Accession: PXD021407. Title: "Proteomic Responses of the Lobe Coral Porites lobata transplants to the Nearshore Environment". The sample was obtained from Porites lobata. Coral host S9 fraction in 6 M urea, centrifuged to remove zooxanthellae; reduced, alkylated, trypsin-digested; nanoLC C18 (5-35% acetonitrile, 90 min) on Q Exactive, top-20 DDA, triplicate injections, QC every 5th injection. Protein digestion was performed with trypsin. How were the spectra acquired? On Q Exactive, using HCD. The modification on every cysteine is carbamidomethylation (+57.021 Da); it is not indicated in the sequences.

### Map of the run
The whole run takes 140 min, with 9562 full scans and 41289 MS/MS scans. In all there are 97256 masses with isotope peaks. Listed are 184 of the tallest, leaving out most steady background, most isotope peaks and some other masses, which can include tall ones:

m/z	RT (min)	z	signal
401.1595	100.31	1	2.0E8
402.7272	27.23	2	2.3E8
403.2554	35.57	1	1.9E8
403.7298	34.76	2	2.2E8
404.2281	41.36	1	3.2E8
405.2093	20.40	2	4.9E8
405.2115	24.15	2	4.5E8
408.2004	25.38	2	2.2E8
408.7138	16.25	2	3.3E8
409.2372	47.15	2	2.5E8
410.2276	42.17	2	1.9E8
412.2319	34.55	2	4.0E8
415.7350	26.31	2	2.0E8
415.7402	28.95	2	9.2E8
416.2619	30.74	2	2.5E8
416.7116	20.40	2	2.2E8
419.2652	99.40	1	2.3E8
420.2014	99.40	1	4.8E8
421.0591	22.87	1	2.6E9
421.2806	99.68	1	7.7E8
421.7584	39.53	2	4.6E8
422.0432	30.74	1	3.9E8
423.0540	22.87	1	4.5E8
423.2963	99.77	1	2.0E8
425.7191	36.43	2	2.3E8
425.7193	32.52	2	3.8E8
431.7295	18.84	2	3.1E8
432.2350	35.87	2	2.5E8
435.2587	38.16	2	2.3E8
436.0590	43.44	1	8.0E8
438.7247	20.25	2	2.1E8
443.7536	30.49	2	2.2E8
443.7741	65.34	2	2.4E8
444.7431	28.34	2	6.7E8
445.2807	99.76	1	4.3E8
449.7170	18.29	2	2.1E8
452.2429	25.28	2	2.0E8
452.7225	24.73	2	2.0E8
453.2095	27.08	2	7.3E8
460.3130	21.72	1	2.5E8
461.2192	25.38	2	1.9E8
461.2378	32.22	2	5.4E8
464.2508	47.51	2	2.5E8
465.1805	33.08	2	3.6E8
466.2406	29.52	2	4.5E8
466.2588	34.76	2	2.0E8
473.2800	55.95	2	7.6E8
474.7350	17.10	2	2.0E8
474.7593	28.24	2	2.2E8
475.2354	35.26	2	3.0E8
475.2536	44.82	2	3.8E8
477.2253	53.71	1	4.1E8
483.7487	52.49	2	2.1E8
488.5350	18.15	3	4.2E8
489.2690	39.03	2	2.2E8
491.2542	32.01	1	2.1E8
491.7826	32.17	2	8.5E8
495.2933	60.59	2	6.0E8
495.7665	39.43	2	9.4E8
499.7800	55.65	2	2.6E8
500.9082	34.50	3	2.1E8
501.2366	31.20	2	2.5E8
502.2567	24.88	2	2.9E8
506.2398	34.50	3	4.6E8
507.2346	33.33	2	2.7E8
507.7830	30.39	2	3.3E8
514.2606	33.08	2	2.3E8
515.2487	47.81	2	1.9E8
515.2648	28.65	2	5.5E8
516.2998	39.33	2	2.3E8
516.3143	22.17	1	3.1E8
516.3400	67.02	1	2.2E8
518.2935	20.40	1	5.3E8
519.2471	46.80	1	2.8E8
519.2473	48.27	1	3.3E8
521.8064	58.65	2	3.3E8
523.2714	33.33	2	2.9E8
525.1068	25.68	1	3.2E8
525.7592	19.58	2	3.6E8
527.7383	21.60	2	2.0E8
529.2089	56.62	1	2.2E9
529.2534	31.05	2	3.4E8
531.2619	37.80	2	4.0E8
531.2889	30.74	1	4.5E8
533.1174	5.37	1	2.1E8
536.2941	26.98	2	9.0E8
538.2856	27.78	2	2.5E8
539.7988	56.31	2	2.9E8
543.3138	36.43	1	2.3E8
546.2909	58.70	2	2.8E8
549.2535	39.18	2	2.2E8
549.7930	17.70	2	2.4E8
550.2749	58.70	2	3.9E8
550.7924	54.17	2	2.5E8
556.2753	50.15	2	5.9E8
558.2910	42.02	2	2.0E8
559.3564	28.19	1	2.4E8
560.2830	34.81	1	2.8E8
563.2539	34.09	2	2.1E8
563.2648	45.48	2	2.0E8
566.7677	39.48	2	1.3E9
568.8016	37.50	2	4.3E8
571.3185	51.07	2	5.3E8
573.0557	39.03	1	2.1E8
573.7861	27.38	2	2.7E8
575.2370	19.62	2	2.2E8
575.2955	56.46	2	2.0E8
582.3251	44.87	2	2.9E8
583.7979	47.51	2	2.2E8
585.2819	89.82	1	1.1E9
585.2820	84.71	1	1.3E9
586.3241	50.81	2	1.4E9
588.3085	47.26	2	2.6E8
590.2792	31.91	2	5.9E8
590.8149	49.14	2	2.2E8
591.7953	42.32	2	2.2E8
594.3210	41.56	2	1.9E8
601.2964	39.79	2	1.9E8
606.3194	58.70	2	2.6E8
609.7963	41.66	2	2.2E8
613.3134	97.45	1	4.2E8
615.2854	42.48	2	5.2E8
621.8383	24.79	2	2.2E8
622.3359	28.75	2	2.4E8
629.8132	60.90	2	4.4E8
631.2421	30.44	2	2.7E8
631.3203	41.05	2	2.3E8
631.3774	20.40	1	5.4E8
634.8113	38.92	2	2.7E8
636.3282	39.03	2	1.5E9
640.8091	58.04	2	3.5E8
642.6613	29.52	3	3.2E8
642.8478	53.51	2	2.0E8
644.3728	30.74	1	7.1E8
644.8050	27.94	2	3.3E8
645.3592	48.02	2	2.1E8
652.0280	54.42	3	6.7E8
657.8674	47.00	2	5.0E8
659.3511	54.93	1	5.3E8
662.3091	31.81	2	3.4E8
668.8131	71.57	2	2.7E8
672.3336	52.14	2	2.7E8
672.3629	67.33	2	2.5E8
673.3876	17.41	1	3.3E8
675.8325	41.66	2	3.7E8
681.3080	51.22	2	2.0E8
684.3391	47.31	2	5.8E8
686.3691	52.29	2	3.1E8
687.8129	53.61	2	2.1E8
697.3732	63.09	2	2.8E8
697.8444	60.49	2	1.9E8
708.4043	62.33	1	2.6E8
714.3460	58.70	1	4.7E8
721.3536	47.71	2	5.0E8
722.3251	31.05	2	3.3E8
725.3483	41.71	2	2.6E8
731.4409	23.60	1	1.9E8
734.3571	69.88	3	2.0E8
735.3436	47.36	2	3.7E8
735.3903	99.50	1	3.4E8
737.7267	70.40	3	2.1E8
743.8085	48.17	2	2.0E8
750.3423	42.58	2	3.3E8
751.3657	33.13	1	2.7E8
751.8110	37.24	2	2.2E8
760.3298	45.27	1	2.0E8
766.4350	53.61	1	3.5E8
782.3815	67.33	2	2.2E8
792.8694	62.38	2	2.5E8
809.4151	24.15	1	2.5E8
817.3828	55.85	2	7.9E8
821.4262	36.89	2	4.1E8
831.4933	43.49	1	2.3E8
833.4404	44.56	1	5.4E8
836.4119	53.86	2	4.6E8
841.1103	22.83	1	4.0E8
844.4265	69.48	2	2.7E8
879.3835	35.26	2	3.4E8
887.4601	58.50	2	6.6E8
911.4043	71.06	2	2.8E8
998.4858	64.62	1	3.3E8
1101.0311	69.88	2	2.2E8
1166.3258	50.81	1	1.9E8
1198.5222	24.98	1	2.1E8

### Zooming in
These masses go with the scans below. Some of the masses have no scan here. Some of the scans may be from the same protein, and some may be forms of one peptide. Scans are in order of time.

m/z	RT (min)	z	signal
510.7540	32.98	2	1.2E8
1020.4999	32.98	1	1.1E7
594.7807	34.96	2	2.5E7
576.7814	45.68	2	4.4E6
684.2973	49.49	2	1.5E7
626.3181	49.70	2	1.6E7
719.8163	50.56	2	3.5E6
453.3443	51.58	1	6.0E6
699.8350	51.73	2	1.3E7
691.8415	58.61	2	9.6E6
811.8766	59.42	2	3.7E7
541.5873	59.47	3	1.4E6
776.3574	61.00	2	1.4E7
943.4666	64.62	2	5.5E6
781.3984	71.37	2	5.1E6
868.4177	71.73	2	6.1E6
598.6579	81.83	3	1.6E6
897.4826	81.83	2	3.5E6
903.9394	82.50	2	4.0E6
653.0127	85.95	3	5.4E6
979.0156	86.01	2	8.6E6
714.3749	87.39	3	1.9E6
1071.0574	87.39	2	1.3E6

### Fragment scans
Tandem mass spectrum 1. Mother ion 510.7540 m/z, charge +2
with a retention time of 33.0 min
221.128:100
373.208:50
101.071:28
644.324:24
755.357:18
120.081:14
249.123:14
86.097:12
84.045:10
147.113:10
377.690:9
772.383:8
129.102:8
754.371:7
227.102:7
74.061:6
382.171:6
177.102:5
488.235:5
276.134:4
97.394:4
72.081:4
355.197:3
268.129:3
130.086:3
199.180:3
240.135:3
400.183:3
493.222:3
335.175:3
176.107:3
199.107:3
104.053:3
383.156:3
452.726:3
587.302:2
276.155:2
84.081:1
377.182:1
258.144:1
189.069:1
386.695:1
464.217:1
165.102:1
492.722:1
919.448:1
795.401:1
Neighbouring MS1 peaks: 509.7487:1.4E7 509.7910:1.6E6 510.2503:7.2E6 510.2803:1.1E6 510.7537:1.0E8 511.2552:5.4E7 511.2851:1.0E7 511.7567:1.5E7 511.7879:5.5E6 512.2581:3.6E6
Ranking:
  TFQGVDPEK | high
Annotation: a2 (221.128), y3 (373.208), Q immonium (101.071), y6 (644.324), y7-NH3 (755.357), F immonium (120.081), b2 (249.123), E-H2O immonium (84.045), y1 (147.113), y7-H2O^2 (377.690), y7 (772.383), y1-H2O (129.102), y7-H2O (754.371), internal-PE (227.102), a1 (74.061), y4 (488.235), internal-FQ (276.134), V immonium (72.081), y3-H2O (355.197), y1-NH3 (130.086), internal-QGVD (400.183), internal-PE-CO (199.107), y5 (587.302), y2 (276.155), K-NH3 immonium (84.081), b3 (377.182), y2-H2O (258.144), y7^2 (386.695), y8 (919.448)

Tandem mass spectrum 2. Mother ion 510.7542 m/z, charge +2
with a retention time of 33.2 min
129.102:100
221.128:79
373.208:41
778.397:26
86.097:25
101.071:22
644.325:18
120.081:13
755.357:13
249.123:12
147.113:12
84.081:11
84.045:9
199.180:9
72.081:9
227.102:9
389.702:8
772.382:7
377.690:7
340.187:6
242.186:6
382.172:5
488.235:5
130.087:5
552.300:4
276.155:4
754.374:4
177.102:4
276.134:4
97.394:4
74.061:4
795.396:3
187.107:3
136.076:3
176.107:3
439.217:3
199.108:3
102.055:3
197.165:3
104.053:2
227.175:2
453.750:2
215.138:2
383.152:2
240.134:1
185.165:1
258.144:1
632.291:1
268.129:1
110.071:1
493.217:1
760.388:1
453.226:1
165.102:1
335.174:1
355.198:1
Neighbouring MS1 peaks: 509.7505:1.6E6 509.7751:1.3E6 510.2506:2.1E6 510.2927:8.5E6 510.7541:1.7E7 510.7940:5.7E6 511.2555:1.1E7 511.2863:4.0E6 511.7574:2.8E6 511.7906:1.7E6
The same precursor as scan 1 and at about the same time. The peaks in common include scan 1's b2, y1, y2, y3, y4, y6 and y7.
Ranking:
  TFQGVDPEK | high
Annotation: y1-H2O (129.102), a2 (221.128), y3 (373.208), Q immonium (101.071), y6 (644.325), F immonium (120.081), y7-NH3 (755.357), b2 (249.123), y1 (147.113), K-NH3 immonium (84.081), E-H2O immonium (84.045), V immonium (72.081), internal-PE (227.102), y7 (772.382), y7-H2O^2 (377.690), y4 (488.235), y1-NH3 (130.087), y2 (276.155), y7-H2O (754.374), internal-FQ (276.134), a1 (74.061), internal-PE-CO (199.108), E immonium (102.055), y2-H2O (258.144), y3-H2O (355.198)

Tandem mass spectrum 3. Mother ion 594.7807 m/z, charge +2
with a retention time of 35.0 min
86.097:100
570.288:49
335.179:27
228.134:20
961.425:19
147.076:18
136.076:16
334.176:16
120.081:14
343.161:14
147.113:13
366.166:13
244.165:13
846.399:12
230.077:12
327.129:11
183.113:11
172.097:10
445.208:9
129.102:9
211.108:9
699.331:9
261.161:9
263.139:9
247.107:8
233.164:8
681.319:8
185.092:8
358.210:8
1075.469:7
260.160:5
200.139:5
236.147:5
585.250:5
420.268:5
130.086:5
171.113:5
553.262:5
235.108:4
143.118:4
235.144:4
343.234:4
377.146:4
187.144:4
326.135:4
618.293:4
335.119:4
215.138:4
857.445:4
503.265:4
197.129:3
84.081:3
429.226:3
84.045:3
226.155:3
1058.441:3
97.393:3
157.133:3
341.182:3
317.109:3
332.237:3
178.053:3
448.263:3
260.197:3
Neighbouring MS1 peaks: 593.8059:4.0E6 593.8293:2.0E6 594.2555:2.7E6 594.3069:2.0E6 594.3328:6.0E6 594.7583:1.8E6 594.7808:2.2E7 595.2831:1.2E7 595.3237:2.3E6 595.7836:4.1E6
Ranking:
  INDFEPDNPK | high
Annotation: L/I immonium (86.097), y5 (570.288), b2 (228.134), y8 (961.425), F immonium (120.081), b3 (343.161), y1 (147.113), y2 (244.165), y7 (846.399), internal-ND (230.077), internal-PDN (327.129), y1-H2O (129.102), b2-NH3 (211.108), y6 (699.331), y6-H2O (681.319), y3 (358.210), y9 (1075.469), a2 (200.139), y1-NH3 (130.086), y5-NH3 (553.262), internal-NDF (377.146), b3-NH3 (326.135), K-NH3 immonium (84.081), E-H2O immonium (84.045), y2-H2O (226.155), y9-NH3 (1058.441), y3-NH3 (341.182)

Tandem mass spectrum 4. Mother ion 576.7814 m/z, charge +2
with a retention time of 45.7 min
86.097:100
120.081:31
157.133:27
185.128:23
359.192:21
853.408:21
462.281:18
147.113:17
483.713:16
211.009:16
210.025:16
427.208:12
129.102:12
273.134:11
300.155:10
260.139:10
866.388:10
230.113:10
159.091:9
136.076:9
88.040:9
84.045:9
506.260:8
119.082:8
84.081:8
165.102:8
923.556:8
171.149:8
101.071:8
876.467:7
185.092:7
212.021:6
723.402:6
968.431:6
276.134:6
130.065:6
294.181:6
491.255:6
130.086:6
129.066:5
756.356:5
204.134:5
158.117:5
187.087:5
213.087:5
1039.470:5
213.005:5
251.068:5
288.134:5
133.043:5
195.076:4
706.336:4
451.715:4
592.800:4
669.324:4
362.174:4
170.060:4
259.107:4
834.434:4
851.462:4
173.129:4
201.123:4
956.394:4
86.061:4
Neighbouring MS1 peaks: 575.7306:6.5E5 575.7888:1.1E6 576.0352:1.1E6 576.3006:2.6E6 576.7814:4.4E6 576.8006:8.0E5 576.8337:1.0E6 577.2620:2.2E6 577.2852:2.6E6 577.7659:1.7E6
Ranking:
  IADPSYFPDK | high
Annotation: L/I immonium (86.097), F immonium (120.081), a2 (157.133), b2 (185.128), y3 (359.192), y7 (853.408), y1 (147.113), y7^2 (427.208), y1-H2O (129.102), b3 (300.155), Y immonium (136.076), D immonium (88.040), y4 (506.260), K-NH3 immonium (84.081), internal-PS (185.092), y8 (968.431), y1-NH3 (130.086), y6 (756.356), internal-DP (213.087), y9 (1039.470), y5 (669.324)

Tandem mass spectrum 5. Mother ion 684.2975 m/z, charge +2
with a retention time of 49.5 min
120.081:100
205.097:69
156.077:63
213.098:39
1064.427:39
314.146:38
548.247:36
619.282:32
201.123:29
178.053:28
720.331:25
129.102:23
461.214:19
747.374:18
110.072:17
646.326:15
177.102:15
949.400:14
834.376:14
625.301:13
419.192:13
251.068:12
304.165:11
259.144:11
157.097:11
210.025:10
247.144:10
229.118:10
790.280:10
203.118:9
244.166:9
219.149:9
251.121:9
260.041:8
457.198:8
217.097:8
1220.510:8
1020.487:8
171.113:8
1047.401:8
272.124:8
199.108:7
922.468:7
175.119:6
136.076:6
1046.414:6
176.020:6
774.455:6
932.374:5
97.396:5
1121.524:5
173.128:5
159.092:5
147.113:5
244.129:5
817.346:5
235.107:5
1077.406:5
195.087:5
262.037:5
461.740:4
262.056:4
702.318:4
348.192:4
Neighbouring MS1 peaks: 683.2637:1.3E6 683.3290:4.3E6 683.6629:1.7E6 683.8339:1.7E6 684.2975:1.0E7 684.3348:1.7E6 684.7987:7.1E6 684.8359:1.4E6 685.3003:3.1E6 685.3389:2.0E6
Ranking:
  FGVDDNTASFTGH | high
Annotation: F immonium (120.081), b2 (205.097), y1 (156.077), y2 (213.098), y10 (1064.427), y3 (314.146), y5 (548.247), y6 (619.282), y7 (720.331), internal-GV-CO (129.102), y4 (461.214), H immonium (110.072), a2 (177.102), y9 (949.400), y8 (834.376), b4 (419.192), b3 (304.165), internal-GV (157.097), internal-SF-H2O (217.097), y12 (1220.510), y10-NH3 (1047.401), internal-GVD (272.124), y10-H2O (1046.414), y9-NH3 (932.374), y8-NH3 (817.346), internal-SF (235.107), y2-H2O (195.087), y7-H2O (702.318)

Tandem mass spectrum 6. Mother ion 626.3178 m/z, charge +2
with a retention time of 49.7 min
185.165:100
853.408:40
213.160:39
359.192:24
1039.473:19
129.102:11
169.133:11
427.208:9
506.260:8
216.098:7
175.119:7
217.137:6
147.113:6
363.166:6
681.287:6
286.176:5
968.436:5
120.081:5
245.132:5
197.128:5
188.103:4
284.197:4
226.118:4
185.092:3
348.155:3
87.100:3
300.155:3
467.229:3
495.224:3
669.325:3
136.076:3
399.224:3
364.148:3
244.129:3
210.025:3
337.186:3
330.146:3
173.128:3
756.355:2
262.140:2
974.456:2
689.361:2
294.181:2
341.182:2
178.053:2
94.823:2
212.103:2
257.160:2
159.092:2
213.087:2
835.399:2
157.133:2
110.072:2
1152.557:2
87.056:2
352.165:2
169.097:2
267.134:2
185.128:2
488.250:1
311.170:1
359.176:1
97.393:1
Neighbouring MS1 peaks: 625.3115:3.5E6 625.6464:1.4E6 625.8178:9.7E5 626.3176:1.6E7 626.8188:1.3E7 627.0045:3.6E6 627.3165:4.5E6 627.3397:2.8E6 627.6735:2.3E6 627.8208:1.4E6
Relative to scan 4, the neutral mass is about 99.07 Da heavier. Shared peaks include that scan's y3, y4, y5, y6, y7, y7^2, y8 and y9. Shifted by that mass: that scan's b2 to 284.197 (b3 here), b3 to 399.224 (b4 here).
Ranking:
  VIADPSYFPDK | high
Annotation: a2 (185.165), y7 (853.408), b2 (213.160), y3 (359.192), y9 (1039.473), y1-H2O (129.102), y7^2 (427.208), y4 (506.260), y1 (147.113), y8 (968.436), F immonium (120.081), b3 (284.197), internal-PS (185.092), internal-PSY (348.155), internal-IAD (300.155), internal-PSYF (495.224), y5 (669.325), Y immonium (136.076), b4 (399.224), y2-H2O (244.129), internal-PSY-H2O (330.146), y6 (756.355), y2 (262.140), y3-H2O (341.182), internal-DP (213.087), y7-H2O (835.399), internal-IA-CO (157.133), y10 (1152.557), internal-IA (185.128), y4-H2O (488.250)

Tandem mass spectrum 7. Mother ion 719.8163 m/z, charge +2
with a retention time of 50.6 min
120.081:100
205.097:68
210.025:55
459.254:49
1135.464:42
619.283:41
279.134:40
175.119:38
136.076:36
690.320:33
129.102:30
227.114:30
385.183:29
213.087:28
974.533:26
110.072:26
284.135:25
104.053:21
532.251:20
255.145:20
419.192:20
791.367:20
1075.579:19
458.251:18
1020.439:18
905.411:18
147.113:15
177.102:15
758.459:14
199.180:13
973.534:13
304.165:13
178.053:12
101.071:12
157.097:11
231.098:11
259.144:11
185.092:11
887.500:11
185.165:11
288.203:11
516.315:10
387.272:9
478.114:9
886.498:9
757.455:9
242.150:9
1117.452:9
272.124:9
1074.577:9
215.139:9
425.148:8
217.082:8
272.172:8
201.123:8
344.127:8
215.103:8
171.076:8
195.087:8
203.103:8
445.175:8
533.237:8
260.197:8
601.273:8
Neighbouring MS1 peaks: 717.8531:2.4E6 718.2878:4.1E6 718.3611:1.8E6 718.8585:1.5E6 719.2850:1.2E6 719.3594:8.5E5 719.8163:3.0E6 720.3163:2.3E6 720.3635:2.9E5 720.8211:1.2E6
Against scan 5, the neutral mass is about 71.04 Da heavier. Shared peaks include scan 5's b2, b3 and b4. Moved by the same mass: that scan's y1 to 227.114 (y2 here), y2 to 284.135 (y3 here), y3 to 385.183 (y4 here), y4 to 532.251 (y5 here), y5 to 619.283 (y6 here).
Ranking:
  FGVDDNTASFTGHA | high
Annotation: F immonium (120.081), b2 (205.097), y11 (1135.464), y6 (619.283), y7 (690.320), internal-GV-CO (129.102), y2 (227.114), y4 (385.183), H immonium (110.072), y3 (284.135), y5 (532.251), b4 (419.192), y8 (791.367), y10 (1020.439), y9 (905.411), a2 (177.102), b3 (304.165), internal-GV (157.097), y11-H2O (1117.452), internal-GVD (272.124), internal-VD (215.103), internal-GH (195.087), y6-H2O (601.273)

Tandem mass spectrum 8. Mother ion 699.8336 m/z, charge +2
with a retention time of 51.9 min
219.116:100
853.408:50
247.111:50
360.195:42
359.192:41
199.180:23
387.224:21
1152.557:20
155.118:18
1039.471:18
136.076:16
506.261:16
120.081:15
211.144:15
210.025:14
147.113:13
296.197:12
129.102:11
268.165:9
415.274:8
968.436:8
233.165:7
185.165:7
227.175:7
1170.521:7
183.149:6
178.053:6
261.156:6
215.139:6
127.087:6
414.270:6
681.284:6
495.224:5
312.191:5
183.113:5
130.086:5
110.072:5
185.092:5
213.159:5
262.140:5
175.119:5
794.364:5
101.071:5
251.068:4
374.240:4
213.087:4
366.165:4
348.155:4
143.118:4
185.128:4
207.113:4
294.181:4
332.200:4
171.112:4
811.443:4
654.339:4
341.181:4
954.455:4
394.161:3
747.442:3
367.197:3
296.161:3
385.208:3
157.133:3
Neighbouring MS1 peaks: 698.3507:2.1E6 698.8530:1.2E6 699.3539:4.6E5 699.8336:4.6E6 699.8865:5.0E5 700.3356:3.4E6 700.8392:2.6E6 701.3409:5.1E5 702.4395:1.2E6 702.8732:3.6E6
Relative to scan 6, this peptide measures about 147.03 Da heavier. The peaks in common include that scan's y1, y2, y3, y4, y7, y8, y9 and y10. Moved by the same mass: scan 6's b2 to 360.195 (b3 here).
Ranking:
  M(ox)VIADPSYFPDK | high
Annotation: a2 (219.116), y7 (853.408), b2 (247.111), b3 (360.195), y3 (359.192), y10 (1152.557), y9 (1039.471), Y immonium (136.076), y4 (506.261), F immonium (120.081), y1 (147.113), b3-CH4SO (296.197), y1-H2O (129.102), y8 (968.436), internal-VI-CO (185.165), internal-PSYF (495.224), b2-CH4SO (183.113), y1-NH3 (130.086), internal-PS (185.092), internal-VI (213.159), y2 (262.140), internal-DP (213.087), internal-PSY (348.155), internal-IA (185.128), a3 (332.200), y3-H2O (341.181), internal-IA-CO (157.133)

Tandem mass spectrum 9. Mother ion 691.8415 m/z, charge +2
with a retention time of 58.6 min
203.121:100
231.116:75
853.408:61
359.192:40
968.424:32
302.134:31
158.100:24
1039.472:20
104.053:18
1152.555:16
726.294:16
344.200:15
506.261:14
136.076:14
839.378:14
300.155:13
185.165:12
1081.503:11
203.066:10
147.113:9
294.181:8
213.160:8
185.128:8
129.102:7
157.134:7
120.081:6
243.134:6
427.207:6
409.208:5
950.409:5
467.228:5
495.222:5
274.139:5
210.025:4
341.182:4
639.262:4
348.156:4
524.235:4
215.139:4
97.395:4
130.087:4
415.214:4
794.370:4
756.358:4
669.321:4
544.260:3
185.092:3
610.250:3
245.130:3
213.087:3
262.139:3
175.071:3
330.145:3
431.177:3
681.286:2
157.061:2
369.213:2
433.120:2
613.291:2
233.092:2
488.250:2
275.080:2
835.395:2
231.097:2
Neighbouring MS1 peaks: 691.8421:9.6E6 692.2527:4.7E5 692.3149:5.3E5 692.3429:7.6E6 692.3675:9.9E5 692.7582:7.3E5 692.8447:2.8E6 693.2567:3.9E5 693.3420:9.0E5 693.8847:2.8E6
Compared with scan 8, this peptide measures about 15.98 Da lighter. The peaks in common include scan 8's y1, y2, y3, y4, y7, y9 and y10.
Ranking:
  MVIADPSYFPDK | fairly high
Annotation: a2 (203.121), b2 (231.116), y7 (853.408), y3 (359.192), y9 (1039.472), M immonium (104.053), y10 (1152.555), b3 (344.200), y4 (506.261), Y immonium (136.076), internal-IAD (300.155), internal-VI-CO (185.165), y1 (147.113), internal-VI (213.160), internal-IA (185.128), y1-H2O (129.102), internal-IA-CO (157.134), F immonium (120.081), y7^2 (427.207), internal-PSYF (495.222), y3-H2O (341.182), internal-PSY (348.156), y1-NH3 (130.087), y6 (756.358), y5 (669.321), internal-PS (185.092), internal-FP (245.130), internal-DP (213.087), y2 (262.139), internal-PSY-H2O (330.145), y4-H2O (488.250), y7-H2O (835.395)

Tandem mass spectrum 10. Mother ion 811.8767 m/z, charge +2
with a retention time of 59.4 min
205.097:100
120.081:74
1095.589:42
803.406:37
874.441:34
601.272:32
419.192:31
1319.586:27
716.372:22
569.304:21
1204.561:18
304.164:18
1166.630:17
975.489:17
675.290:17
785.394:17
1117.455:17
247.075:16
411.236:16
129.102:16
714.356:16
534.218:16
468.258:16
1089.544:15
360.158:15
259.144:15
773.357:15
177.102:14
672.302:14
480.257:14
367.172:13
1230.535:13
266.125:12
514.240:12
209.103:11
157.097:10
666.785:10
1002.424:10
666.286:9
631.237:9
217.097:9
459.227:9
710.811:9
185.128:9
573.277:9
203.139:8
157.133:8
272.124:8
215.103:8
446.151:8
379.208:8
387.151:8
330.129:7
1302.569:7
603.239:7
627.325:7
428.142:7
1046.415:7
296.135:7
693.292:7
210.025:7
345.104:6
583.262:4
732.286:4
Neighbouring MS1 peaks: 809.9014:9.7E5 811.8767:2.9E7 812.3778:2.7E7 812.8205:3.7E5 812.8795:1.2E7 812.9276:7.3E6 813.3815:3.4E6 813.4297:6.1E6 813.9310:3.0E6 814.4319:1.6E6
Relative to scan 7, the neutral mass is about 184.12 Da heavier. Shared peaks include scan 7's b2, b3 and b4. Shifted by that mass: that scan's y2 to 411.236 (y4 here), y3 to 468.258 (y5 here), y4 to 569.304 (y6 here), y5 to 716.372 (y7 here), y6 to 803.406 (y8 here).
Ranking:
  FGVDDNTASFTGHALA | high
Annotation: b2 (205.097), F immonium (120.081), y8 (803.406), y9 (874.441), b4 (419.192), y13 (1319.586), y7 (716.372), y6 (569.304), y12 (1204.561), b3 (304.164), y10 (975.489), b13^2 (675.290), y8-H2O (785.394), y4 (411.236), internal-GV-CO (129.102), b5 (534.218), y5 (468.258), a2 (177.102), internal-TGHA (367.172), internal-GHA (266.125), internal-HA (209.103), internal-GV (157.097), b13-H2O^2 iso1 (666.785), b13-H2O^2 (666.286), b6-NH3 (631.237), b14^2 (710.811), y2-H2O (185.128), y2 (203.139), internal-GVD (272.124), internal-VD (215.103), internal-DDNT (446.151), internal-GHAL (379.208), internal-GVDD (387.151), internal-VDD (330.129), y13-NH3 (1302.569), internal-TGH (296.135), internal-DDN (345.104), b7-NH3 (732.286)

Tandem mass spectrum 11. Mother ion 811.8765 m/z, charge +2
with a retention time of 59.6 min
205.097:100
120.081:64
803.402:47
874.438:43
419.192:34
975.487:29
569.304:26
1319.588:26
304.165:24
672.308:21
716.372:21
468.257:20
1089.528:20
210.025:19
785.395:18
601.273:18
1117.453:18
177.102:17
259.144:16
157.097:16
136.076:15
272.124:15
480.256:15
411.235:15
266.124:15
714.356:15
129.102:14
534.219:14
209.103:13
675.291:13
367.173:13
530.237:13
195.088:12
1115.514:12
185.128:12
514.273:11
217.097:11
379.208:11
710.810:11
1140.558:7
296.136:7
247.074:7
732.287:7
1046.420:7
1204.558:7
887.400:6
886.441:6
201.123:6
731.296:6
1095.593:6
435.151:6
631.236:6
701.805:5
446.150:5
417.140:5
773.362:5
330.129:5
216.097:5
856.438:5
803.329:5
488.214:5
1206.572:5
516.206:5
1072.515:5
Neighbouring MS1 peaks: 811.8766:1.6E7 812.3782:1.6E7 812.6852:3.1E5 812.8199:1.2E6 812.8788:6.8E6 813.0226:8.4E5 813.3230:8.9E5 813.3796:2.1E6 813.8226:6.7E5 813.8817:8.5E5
Same precursor as scan 10 and at about the same time. The peaks in common include scan 10's y5, y6, y7, y8, y9, y10, y12 and y13.
Ranking:
  FGVDDNTASFTGHALA | high
Annotation: b2 (205.097), F immonium (120.081), y8 (803.402), y9 (874.438), b4 (419.192), y10 (975.487), y6 (569.304), y13 (1319.588), b3 (304.165), y7 (716.372), y5 (468.257), y11 (1089.528), y8-H2O (785.395), a2 (177.102), internal-GV (157.097), internal-GVD (272.124), y4 (411.235), internal-GHA (266.124), internal-GV-CO (129.102), b5 (534.219), internal-HA (209.103), b13^2 (675.291), internal-TGHA (367.173), internal-GH (195.088), y2-H2O (185.128), internal-GHAL (379.208), b14^2 (710.810), internal-TGH (296.136), b7-NH3 (732.287), y12 (1204.558), b7-H2O (731.296), b6-NH3 (631.236), b14-H2O^2 (701.805), internal-DDNT (446.150), internal-VDD (330.129), internal-NT (216.097), y9-H2O (856.438), b5-H2O (516.206), y11-NH3 (1072.515)

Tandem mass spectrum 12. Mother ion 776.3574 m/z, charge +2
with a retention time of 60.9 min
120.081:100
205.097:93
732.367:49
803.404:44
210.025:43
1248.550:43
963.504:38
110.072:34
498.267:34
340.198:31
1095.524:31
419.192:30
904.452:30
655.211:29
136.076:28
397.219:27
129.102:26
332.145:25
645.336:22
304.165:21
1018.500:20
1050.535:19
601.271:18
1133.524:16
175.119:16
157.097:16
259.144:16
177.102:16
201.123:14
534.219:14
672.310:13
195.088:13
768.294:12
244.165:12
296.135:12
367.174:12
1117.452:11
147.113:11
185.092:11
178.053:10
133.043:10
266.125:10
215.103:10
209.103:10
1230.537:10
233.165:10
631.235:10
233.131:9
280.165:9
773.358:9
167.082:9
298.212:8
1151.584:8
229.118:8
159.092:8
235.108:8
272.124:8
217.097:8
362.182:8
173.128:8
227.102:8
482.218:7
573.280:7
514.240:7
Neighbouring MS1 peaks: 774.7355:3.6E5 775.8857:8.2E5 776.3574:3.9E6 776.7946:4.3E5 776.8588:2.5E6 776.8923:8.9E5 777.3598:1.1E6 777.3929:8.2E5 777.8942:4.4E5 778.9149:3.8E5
Compared with scan 11, this peptide measures about 71.04 Da lighter. The peaks in common include that scan's b2, b3, b4 and b5. Shifted by that mass: scan 11's y4 to 340.198 (y3 here), y5 to 397.219 (y4 here), y6 to 498.267 (y5 here), y7 to 645.336 (y6 here), y8 to 732.367 (y7 here).
Ranking:
  FGVDDNTASFTGHAL | high
Annotation: F immonium (120.081), b2 (205.097), y7 (732.367), y8 (803.404), y12 (1248.550), H immonium (110.072), y5 (498.267), y3 (340.198), b4 (419.192), y9 (904.452), y4 (397.219), internal-GV-CO (129.102), y6 (645.336), b3 (304.165), y10 (1018.500), y11 (1133.524), internal-GV (157.097), a2 (177.102), b5 (534.219), internal-GH (195.088), internal-TGH (296.135), internal-TGHA (367.174), internal-GHA (266.125), internal-VD (215.103), internal-HA (209.103), y12-H2O (1230.537), b6-NH3 (631.235), internal-SF (235.108), internal-GVD (272.124), internal-SF-H2O (217.097)

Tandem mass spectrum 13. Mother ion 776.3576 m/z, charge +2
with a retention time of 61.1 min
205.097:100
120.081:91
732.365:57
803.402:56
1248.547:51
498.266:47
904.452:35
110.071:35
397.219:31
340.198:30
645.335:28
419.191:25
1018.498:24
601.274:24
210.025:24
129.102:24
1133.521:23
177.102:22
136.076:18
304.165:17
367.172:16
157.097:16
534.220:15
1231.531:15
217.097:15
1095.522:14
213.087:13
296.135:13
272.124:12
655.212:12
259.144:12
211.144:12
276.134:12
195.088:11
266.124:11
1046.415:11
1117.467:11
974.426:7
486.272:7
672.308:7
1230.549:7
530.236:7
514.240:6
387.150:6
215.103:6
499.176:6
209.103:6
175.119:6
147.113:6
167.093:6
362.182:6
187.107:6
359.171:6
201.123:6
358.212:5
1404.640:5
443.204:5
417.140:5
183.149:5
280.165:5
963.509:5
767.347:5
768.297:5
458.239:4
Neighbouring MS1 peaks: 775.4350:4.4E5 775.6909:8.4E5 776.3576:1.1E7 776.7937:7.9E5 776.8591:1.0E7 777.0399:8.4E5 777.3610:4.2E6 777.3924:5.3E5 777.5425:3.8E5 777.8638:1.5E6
The same precursor as scan 12 and at about the same time. Shared peaks include scan 12's y5, y6, y7, y8, y9, y10, y11 and y12.
Ranking:
  FGVDDNTASFTGHAL | high
Annotation: b2 (205.097), F immonium (120.081), y7 (732.365), y8 (803.402), y12 (1248.547), y5 (498.266), y9 (904.452), H immonium (110.071), y4 (397.219), y3 (340.198), y6 (645.335), b4 (419.191), y10 (1018.498), internal-GV-CO (129.102), y11 (1133.521), a2 (177.102), b3 (304.165), internal-TGHA (367.172), internal-GV (157.097), b5 (534.220), y12-NH3 (1231.531), internal-TGH (296.135), internal-GVD (272.124), internal-GH (195.088), internal-GHA (266.124), internal-GVDD (387.150), internal-VD (215.103), internal-HA (209.103), internal-GH-CO (167.093), internal-VD-CO (187.107), y14 (1404.640), internal-FTGH (443.204), parent-H2O^2 (767.347)

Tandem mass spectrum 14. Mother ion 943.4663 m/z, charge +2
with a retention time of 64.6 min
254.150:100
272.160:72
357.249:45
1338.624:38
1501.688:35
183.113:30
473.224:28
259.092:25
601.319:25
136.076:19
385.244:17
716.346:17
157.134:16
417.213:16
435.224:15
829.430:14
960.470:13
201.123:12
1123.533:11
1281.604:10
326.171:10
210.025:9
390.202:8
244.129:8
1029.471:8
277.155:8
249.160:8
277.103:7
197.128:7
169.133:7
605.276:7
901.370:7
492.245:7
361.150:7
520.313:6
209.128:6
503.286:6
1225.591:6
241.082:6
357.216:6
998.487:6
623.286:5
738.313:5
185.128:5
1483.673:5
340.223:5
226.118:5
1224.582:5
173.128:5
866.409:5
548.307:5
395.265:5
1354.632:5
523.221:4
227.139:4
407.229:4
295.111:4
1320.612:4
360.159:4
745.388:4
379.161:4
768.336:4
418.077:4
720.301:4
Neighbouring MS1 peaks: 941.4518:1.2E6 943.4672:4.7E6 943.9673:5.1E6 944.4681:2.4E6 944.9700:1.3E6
Ranking:
  LSAIYGGTYMLDKPVEE | high
Annotation: b3-H2O (254.150), b3 (272.160), a4 (357.249), y12 (1338.624), y13 (1501.688), b2-H2O (183.113), y4 (473.224), y2-H2O (259.092), y5 (601.319), Y immonium (136.076), b4 (385.244), y6 (716.346), internal-AI-CO (157.134), internal-SAIY (435.224), y7 (829.430), y8 (960.470), b2 (201.123), y9 (1123.533), y11 (1281.604), internal-PVE (326.171), internal-DK (244.129), internal-IY (277.155), internal-IY-CO (249.160), y2 (277.103), internal-PV (197.128), internal-PV-CO (169.133), a5 (520.313), y10 iso1 (1225.591), internal-LDK (357.216), internal-AI (185.128), y13-H2O (1483.673), y10 (1224.582), a2 (173.128), b5 (548.307), internal-YMLD (523.221), internal-YM (295.111), y12-H2O (1320.612), internal-MLD (360.159), b8-H2O (745.388), internal-YGGT (379.161)

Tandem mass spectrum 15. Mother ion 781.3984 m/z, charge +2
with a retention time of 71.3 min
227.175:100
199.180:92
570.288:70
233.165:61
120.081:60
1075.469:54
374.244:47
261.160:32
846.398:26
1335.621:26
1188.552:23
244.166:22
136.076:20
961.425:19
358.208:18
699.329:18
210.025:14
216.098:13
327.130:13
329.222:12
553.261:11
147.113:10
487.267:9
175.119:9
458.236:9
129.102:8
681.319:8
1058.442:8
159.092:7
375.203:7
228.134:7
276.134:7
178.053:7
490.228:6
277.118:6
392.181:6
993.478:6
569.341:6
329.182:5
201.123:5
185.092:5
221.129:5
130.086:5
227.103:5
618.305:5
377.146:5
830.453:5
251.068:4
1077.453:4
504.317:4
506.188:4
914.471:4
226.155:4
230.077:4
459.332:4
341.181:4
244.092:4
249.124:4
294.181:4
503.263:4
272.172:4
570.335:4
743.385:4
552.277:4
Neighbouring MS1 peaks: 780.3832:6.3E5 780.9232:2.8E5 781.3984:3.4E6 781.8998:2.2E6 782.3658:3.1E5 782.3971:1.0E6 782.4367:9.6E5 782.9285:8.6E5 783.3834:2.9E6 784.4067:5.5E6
Against scan 3, this peptide measures about 373.24 Da heavier. The peaks in common include that scan's y1, y2, y3, y5, y6, y7, y8 and y9.
Ranking:
  LIFINDFEPDNPK | high
Annotation: b2 (227.175), a2 (199.180), y5 (570.288), internal-IF-CO (233.165), F immonium (120.081), y9 (1075.469), b3 (374.244), internal-IF (261.160), y7 (846.398), y11 (1335.621), y10 (1188.552), y2 (244.166), y8 (961.425), y3 (358.208), y6 (699.329), internal-PDN (327.130), y5-NH3 (553.261), y1 (147.113), y1-H2O (129.102), y6-H2O (681.319), y9-NH3 (1058.442), internal-FIN (375.203), internal-IN (228.134), internal-FIND (490.228), internal-FE (277.118), y1-NH3 (130.086), internal-EP (227.103), internal-NDF (377.146), internal-NDFE (506.188), y2-H2O (226.155), internal-ND (230.077), y3-NH3 (341.181), internal-FE-CO (249.124), y5-H2O (552.277)

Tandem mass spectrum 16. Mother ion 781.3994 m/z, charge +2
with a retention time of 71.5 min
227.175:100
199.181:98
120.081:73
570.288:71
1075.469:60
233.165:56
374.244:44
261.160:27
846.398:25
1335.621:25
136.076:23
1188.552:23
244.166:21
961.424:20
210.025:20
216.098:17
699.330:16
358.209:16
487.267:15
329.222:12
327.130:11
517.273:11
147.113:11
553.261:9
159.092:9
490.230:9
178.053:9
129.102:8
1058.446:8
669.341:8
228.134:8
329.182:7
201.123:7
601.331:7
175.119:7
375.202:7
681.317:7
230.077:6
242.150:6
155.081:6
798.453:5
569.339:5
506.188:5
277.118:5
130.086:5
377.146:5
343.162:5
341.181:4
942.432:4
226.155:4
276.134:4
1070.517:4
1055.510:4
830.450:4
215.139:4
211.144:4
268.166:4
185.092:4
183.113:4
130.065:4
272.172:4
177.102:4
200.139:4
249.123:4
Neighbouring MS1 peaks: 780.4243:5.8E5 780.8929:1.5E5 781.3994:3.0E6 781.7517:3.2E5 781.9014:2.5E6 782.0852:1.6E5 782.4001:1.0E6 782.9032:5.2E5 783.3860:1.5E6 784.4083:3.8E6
The same precursor as scan 15 and at about the same time. The peaks in common include scan 15's y3, y5, y6, y7, y8, y9, y10 and y11.
Ranking:
  LIFINDFEPDNPK | high
Annotation: b2 (227.175), a2 (199.181), F immonium (120.081), y5 (570.288), y9 (1075.469), internal-IF-CO (233.165), b3 (374.244), internal-IF (261.160), y7 (846.398), y11 (1335.621), y10 (1188.552), y2 (244.166), y8 (961.424), y6 (699.330), y3 (358.209), internal-PDN (327.130), y1 (147.113), y5-NH3 (553.261), internal-FIND (490.230), y1-H2O (129.102), y9-NH3 (1058.446), internal-IN (228.134), internal-FIN (375.202), y6-H2O (681.317), internal-ND (230.077), internal-NDFE (506.188), internal-FE (277.118), y1-NH3 (130.086), internal-NDF (377.146), internal-IND (343.162), y3-NH3 (341.181), y2-H2O (226.155), internal-IN-CO (200.139), internal-FE-CO (249.123)

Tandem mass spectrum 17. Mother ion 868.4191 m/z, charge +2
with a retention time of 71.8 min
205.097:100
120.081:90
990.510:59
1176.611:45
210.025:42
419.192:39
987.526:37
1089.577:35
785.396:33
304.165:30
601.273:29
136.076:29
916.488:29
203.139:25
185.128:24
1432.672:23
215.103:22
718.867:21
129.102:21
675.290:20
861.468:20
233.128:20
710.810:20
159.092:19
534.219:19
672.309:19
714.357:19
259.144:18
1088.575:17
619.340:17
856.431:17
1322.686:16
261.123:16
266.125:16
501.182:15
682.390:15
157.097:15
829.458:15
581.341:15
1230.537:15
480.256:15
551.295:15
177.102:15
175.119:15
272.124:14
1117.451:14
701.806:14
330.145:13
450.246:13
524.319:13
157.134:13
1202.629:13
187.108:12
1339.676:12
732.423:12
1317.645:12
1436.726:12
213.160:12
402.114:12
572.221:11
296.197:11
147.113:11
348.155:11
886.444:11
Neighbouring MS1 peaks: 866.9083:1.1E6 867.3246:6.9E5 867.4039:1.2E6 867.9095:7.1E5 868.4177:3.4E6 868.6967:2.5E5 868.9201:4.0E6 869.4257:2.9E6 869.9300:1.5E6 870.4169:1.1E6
Compared with scan 10, the neutral mass is about 113.08 Da heavier. The peaks in common include scan 10's b2, b3, b4, b5, b13^2 and b14^2. Moved by the same mass: scan 10's y4 to 524.319 (y5 here), y5 to 581.341 (y6 here), y6 to 682.390 (y7 here), y7 to 829.458 (y8 here), y8 to 916.488 (y9 here).
Ranking:
  FGVDDNTASFTGHALAL | high
Annotation: b2 (205.097), F immonium (120.081), b4 (419.192), y10 (987.526), b3 (304.165), y9 (916.488), y2 (203.139), y2-H2O (185.128), y14 (1432.672), internal-VD (215.103), internal-GV-CO (129.102), b13^2 (675.290), b14^2 (710.810), b5 (534.219), y11 (1088.575), internal-GHA (266.125), y7 (682.390), internal-GV (157.097), y8 (829.458), y6 (581.341), a2 (177.102), internal-GVD (272.124), b14-H2O^2 (701.806), y5 (524.319), internal-VD-CO (187.108), y13 (1317.645)

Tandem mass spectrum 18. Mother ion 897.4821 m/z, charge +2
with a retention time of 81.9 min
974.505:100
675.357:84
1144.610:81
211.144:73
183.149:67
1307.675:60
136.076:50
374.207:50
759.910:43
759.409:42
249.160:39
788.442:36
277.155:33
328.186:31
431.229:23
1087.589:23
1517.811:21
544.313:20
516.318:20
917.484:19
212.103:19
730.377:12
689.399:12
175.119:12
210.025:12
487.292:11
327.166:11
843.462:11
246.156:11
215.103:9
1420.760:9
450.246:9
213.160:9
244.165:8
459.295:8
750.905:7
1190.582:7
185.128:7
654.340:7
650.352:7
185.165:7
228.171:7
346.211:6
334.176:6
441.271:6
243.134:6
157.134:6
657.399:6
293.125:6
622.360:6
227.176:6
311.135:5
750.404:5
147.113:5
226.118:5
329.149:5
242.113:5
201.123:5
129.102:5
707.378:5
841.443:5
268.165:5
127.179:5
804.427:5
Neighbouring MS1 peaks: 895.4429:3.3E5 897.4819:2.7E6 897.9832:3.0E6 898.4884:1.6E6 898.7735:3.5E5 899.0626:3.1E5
Ranking:
  LYPLYGLGELPQGFAR | high
Annotation: y9 (974.505), y6 (675.357), y11 (1144.610), internal-PL (211.144), internal-PL-CO (183.149), y12 (1307.675), Y immonium (136.076), b3 (374.207), y14^2 iso1 (759.910), y14^2 (759.409), a2 (249.160), y7 (788.442), b2 (277.155), internal-PLYG (431.229), y10 (1087.589), y14 (1517.811), internal-PLYGL (544.313), y8 (917.484), y1 (175.119), b4 (487.292), y2 (246.156), y13 (1420.760), y4 (450.246), a4 (459.295), y14-H2O^2 iso1 (750.905), y12^2 (654.340), b5 (650.352), a3 (346.211), internal-LYG (334.176), internal-EL (243.134), a5 (622.360), y14-H2O^2 (750.404), internal-PQ (226.118), b6 (707.378)

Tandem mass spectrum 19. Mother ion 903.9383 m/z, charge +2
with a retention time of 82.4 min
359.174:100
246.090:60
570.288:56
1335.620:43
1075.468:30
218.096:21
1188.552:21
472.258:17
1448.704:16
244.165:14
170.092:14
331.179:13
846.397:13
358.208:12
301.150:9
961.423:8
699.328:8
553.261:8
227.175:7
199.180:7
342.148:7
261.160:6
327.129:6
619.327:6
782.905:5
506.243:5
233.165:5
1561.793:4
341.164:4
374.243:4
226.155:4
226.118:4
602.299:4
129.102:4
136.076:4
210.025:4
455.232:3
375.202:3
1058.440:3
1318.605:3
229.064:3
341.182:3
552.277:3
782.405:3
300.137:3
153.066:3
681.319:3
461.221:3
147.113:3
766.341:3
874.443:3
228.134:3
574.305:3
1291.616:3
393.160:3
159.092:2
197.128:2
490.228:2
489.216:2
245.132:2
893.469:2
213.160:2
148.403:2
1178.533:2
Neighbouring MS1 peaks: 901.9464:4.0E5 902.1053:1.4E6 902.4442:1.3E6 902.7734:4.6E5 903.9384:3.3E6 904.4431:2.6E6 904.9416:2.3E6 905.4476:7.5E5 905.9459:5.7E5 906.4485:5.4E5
Against scan 16, this peptide measures about 245.08 Da heavier. Recurring here: scan 16's y3, y5, y6, y7, y8, y9, y10 and y11. Shifted by that mass: scan 16's b2 to 472.258 (b4 here), b3 to 619.327 (b5 here).
Ranking:
  NMLIFINDFEPDNPK | high
Annotation: b3 (359.174), b2 (246.090), y5 (570.288), y11 (1335.620), y9 (1075.468), a2 (218.096), y10 (1188.552), b4 (472.258), y12 (1448.704), y2 (244.165), a3 (331.179), y7 (846.397), y3 (358.208), y8 (961.423), y6 (699.328), y5-NH3 (553.261), internal-LI (227.175), internal-LI-CO (199.180), b3-NH3 (342.148), internal-IF (261.160), internal-PDN (327.129), b5 (619.327), internal-IF-CO (233.165), y13 (1561.793), b3-H2O (341.164), internal-LIF (374.243), y2-H2O (226.155), b5-NH3 (602.299), y1-H2O (129.102), b4-NH3 (455.232), internal-FIN (375.202), y9-NH3 (1058.440), y11-NH3 (1318.605), b2-NH3 (229.064), y3-NH3 (341.182), y5-H2O (552.277), y6-H2O (681.319), y1 (147.113), internal-IN (228.134), internal-FIND (490.228), internal-ML (245.132)

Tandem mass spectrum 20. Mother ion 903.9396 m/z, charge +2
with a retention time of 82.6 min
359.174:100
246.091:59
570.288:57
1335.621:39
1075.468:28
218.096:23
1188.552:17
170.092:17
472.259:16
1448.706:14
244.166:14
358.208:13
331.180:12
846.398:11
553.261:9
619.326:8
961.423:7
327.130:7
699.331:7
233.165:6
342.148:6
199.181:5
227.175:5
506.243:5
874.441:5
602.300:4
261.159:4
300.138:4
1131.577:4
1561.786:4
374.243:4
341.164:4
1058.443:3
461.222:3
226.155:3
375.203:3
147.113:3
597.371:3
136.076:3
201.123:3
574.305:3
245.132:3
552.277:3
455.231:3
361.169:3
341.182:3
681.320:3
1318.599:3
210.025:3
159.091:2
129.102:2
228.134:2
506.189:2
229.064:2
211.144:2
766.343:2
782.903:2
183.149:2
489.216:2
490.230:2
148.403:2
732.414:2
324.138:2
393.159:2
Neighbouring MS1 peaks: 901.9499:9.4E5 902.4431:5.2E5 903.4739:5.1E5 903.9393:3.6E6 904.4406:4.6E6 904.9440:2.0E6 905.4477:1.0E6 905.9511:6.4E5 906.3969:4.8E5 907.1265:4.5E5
Same precursor as scan 19 and at about the same time. Recurring here: that scan's y6, y7, y8, y9, y10, y11, y12 and y13.
Ranking:
  NMLIFINDFEPDNPK | high
Annotation: b3 (359.174), b2 (246.091), y5 (570.288), y11 (1335.621), y9 (1075.468), a2 (218.096), y10 (1188.552), b4 (472.259), y12 (1448.706), y2 (244.166), y3 (358.208), a3 (331.180), y7 (846.398), y5-NH3 (553.261), b5 (619.326), y8 (961.423), internal-PDN (327.130), y6 (699.331), internal-IF-CO (233.165), b3-NH3 (342.148), internal-LI-CO (199.181), internal-LI (227.175), b5-NH3 (602.300), internal-IF (261.159), y13 (1561.786), internal-LIF (374.243), b3-H2O (341.164), y9-NH3 (1058.443), y2-H2O (226.155), internal-FIN (375.203), y1 (147.113), internal-ML (245.132), y5-H2O (552.277), b4-NH3 (455.231), y3-NH3 (341.182), y6-H2O (681.320), y11-NH3 (1318.599), y1-H2O (129.102), internal-IN (228.134), internal-NDFE (506.189), b2-NH3 (229.064), internal-FIND (490.230), b6 (732.414)

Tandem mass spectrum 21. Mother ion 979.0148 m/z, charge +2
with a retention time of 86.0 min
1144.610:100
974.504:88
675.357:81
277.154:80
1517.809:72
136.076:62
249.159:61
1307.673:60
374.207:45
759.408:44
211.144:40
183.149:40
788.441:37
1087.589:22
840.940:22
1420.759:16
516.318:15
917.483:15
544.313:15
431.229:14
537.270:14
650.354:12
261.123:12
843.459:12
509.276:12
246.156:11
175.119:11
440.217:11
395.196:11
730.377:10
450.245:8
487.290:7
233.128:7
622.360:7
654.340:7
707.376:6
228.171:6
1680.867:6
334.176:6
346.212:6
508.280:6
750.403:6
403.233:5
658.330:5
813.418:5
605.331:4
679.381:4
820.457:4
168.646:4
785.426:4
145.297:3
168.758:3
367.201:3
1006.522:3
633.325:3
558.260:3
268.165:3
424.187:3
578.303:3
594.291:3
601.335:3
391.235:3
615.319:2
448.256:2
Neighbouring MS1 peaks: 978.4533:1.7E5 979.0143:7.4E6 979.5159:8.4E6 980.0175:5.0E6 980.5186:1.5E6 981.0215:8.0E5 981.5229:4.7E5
Relative to scan 18, the neutral mass is about 163.07 Da heavier. Recurring here: scan 18's y9, y10, y11, y12, y12^2, y13, y14 and y14^2. Moved by the same mass: scan 18's b2 to 440.217 (b3 here), b3 to 537.270 (b4 here), b4 to 650.354 (b5 here), b5 to 813.418 (b6 here).
Ranking:
  YLYPLYGLGELPQGFAR | high
Annotation: y11 (1144.610), y9 (974.504), y6 (675.357), b2 (277.154), y14 (1517.809), Y immonium (136.076), a2 (249.159), y12 (1307.673), internal-LYP (374.207), y14^2 (759.408), internal-PL (211.144), internal-PL-CO (183.149), y7 (788.441), y10 (1087.589), y15^2 (840.940), y13 (1420.759), y8 (917.483), internal-PLYGL (544.313), internal-PLYG (431.229), b4 (537.270), b5 (650.354), internal-YP (261.123), a4 (509.276), y2 (246.156), y1 (175.119), b3 (440.217), y4 (450.245), internal-LYPL (487.290), internal-YP-CO (233.128), a5 (622.360), y12^2 (654.340), y15 (1680.867), internal-LYG (334.176), y14-H2O^2 (750.403), y6-NH3 (658.330), b6 (813.418), a6 (785.426), y5 (578.303), internal-PLYGLG (601.335)

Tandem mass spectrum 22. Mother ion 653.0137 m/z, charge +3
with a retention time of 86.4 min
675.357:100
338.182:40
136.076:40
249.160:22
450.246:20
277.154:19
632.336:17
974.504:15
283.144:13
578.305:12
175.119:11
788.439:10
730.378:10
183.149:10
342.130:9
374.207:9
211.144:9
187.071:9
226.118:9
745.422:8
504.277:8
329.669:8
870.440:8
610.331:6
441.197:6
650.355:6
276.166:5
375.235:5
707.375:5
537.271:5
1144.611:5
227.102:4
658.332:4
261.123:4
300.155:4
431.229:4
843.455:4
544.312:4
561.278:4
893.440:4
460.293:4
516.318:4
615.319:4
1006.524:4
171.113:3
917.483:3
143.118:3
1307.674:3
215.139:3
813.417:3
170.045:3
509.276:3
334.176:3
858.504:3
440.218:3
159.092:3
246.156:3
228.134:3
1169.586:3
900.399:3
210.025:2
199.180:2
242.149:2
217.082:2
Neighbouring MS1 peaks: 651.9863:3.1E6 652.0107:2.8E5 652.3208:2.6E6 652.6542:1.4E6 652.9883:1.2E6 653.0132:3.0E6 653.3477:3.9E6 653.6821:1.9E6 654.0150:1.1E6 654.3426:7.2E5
Same neutral mass as scan 21, in a different charge state and at about the same time. Shared peaks include that scan's y4, y5, y6, y7, y8, y9, y11 and y12.
Ranking:
  YLYPLYGLGELPQGFAR | high
Annotation: y6 (675.357), y6^2 (338.182), Y immonium (136.076), a2 (249.160), y4 (450.246), b2 (277.154), y9 (974.504), y5 (578.305), y1 (175.119), y7 (788.439), internal-PL-CO (183.149), internal-LYP (374.207), internal-PL (211.144), internal-GE (187.071), internal-PQ (226.118), y6-NH3^2 (329.669), b7 (870.440), b5 (650.355), b4 (537.271), y11 (1144.611), y6-NH3 (658.332), internal-YP (261.123), internal-LGE (300.155), internal-PLYG (431.229), internal-PLYGL (544.312), y5-NH3 (561.278), internal-GL (171.113), y8 (917.483), internal-GL-CO (143.118), y12 (1307.674), b6 (813.417), a4 (509.276), internal-LYG (334.176), b3 (440.218), y2 (246.156), internal-GLG (228.134), b10 (1169.586)

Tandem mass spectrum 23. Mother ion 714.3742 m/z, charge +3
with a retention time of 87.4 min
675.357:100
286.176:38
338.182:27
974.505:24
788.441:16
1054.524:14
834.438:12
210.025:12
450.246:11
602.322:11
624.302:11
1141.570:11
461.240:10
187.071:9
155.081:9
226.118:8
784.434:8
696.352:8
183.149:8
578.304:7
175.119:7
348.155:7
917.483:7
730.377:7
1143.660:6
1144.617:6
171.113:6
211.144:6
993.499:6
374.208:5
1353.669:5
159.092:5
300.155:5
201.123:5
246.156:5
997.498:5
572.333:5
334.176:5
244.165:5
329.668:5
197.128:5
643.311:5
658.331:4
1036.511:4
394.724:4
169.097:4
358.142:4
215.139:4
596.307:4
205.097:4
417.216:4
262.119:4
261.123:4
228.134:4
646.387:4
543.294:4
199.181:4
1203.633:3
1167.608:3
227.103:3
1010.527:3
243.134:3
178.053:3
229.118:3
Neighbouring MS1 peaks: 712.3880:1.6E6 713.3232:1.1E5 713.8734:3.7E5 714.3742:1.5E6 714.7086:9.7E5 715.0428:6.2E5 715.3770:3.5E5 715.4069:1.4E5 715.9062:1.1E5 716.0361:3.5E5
Against scan 22, the neutral mass is about 184.08 Da heavier. Shared peaks include scan 22's y4, y5, y6, y6^2, y7, y8, y9 and y11. Moved by the same mass: scan 22's b2 to 461.240 (b4 here), b3 to 624.302 (b5 here), b5 to 834.438 (b7 here), b6 to 997.498 (b8 here), b7 to 1054.524 (b9 here).
Ranking:
  SPYLYPLYGLGELPQGFAR | high
Annotation: y6 (675.357), y6^2 (338.182), y9 (974.505), y7 (788.441), b9 (1054.524), b7 (834.438), y4 (450.246), b5 (624.302), b4 (461.240), internal-GE (187.071), internal-PQ (226.118), internal-PL-CO (183.149), y5 (578.304), y1 (175.119), b3 (348.155), y8 (917.483), y11 (1144.617), internal-GL (171.113), internal-PL (211.144), internal-PYL (374.208), b12 (1353.669), internal-LGE (300.155), y2 (246.156), b8 (997.498), internal-LYG (334.176), y6-NH3^2 (329.668), y6-NH3 (658.331), b9-H2O (1036.511), y7^2 (394.724), internal-EL-CO (215.139), a5 (596.307), internal-GF (205.097), internal-PY (261.123), internal-GLG (228.134), b10 (1167.608), internal-EL (243.134)

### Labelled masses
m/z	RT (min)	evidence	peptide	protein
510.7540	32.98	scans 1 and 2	TFQGVDPEK	Rab GDP dissociation inhibitor (A0ABN8RGQ6)
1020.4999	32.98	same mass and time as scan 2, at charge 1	TFQGVDPEK	Rab GDP dissociation inhibitor (A0ABN8RGQ6)
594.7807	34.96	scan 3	INDFEPDNPK	Rab GDP dissociation inhibitor (A0ABN8RGQ6)
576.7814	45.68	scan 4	IADPSYFPDK	Rab GDP dissociation inhibitor (A0ABN8RGQ6)
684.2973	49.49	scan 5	FGVDDNTASFTGH	Rab GDP dissociation inhibitor (A0ABN8RGQ6)
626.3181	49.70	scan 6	VIADPSYFPDK	Rab GDP dissociation inhibitor (A0ABN8RGQ6)
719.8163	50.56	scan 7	FGVDDNTASFTGHA	Rab GDP dissociation inhibitor (A0ABN8RGQ6)
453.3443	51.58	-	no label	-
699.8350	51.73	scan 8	M(ox)VIADPSYFPDK	Rab GDP dissociation inhibitor (A0ABN8RGQ6)
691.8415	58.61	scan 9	MVIADPSYFPDK	Rab GDP dissociation inhibitor (A0ABN8RGQ6)
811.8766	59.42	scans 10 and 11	FGVDDNTASFTGHALA	Rab GDP dissociation inhibitor (A0ABN8RGQ6)
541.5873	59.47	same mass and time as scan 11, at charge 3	FGVDDNTASFTGHALA	Rab GDP dissociation inhibitor (A0ABN8RGQ6)
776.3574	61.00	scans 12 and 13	FGVDDNTASFTGHAL	Rab GDP dissociation inhibitor (A0ABN8RGQ6)
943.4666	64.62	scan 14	LSAIYGGTYMLDKPVEE	Rab GDP dissociation inhibitor (A0ABN8RGQ6)
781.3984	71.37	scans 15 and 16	LIFINDFEPDNPK	Rab GDP dissociation inhibitor (A0ABN8RGQ6)
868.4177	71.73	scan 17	FGVDDNTASFTGHALAL	Rab GDP dissociation inhibitor (A0ABN8RGQ6)
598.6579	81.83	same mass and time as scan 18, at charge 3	LYPLYGLGELPQGFAR	Rab GDP dissociation inhibitor (A0ABN8RGQ6)
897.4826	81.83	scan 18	LYPLYGLGELPQGFAR	Rab GDP dissociation inhibitor (A0ABN8RGQ6)
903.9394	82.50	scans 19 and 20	NMLIFINDFEPDNPK	Rab GDP dissociation inhibitor (A0ABN8RGQ6)
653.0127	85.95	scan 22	YLYPLYGLGELPQGFAR	Rab GDP dissociation inhibitor (A0ABN8RGQ6)
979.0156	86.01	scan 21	YLYPLYGLGELPQGFAR	Rab GDP dissociation inhibitor (A0ABN8RGQ6)
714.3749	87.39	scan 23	SPYLYPLYGLGELPQGFAR	Rab GDP dissociation inhibitor (A0ABN8RGQ6)
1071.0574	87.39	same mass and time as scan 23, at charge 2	SPYLYPLYGLGELPQGFAR	Rab GDP dissociation inhibitor (A0ABN8RGQ6)

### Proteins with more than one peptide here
- Scans 1, 2, 3, 4, 5, 6, 7, 8, 9, 10, 11, 12, 13, 14, 15, 16, 17, 18, 19, 20, 21, 22 and 23: 16 peptides of Rab GDP dissociation inhibitor (PLOB_00019207, A0ABN8RGQ6). These scans cover residues 143-166, 176-192, 223-258 and 281-292 of its 448 residues.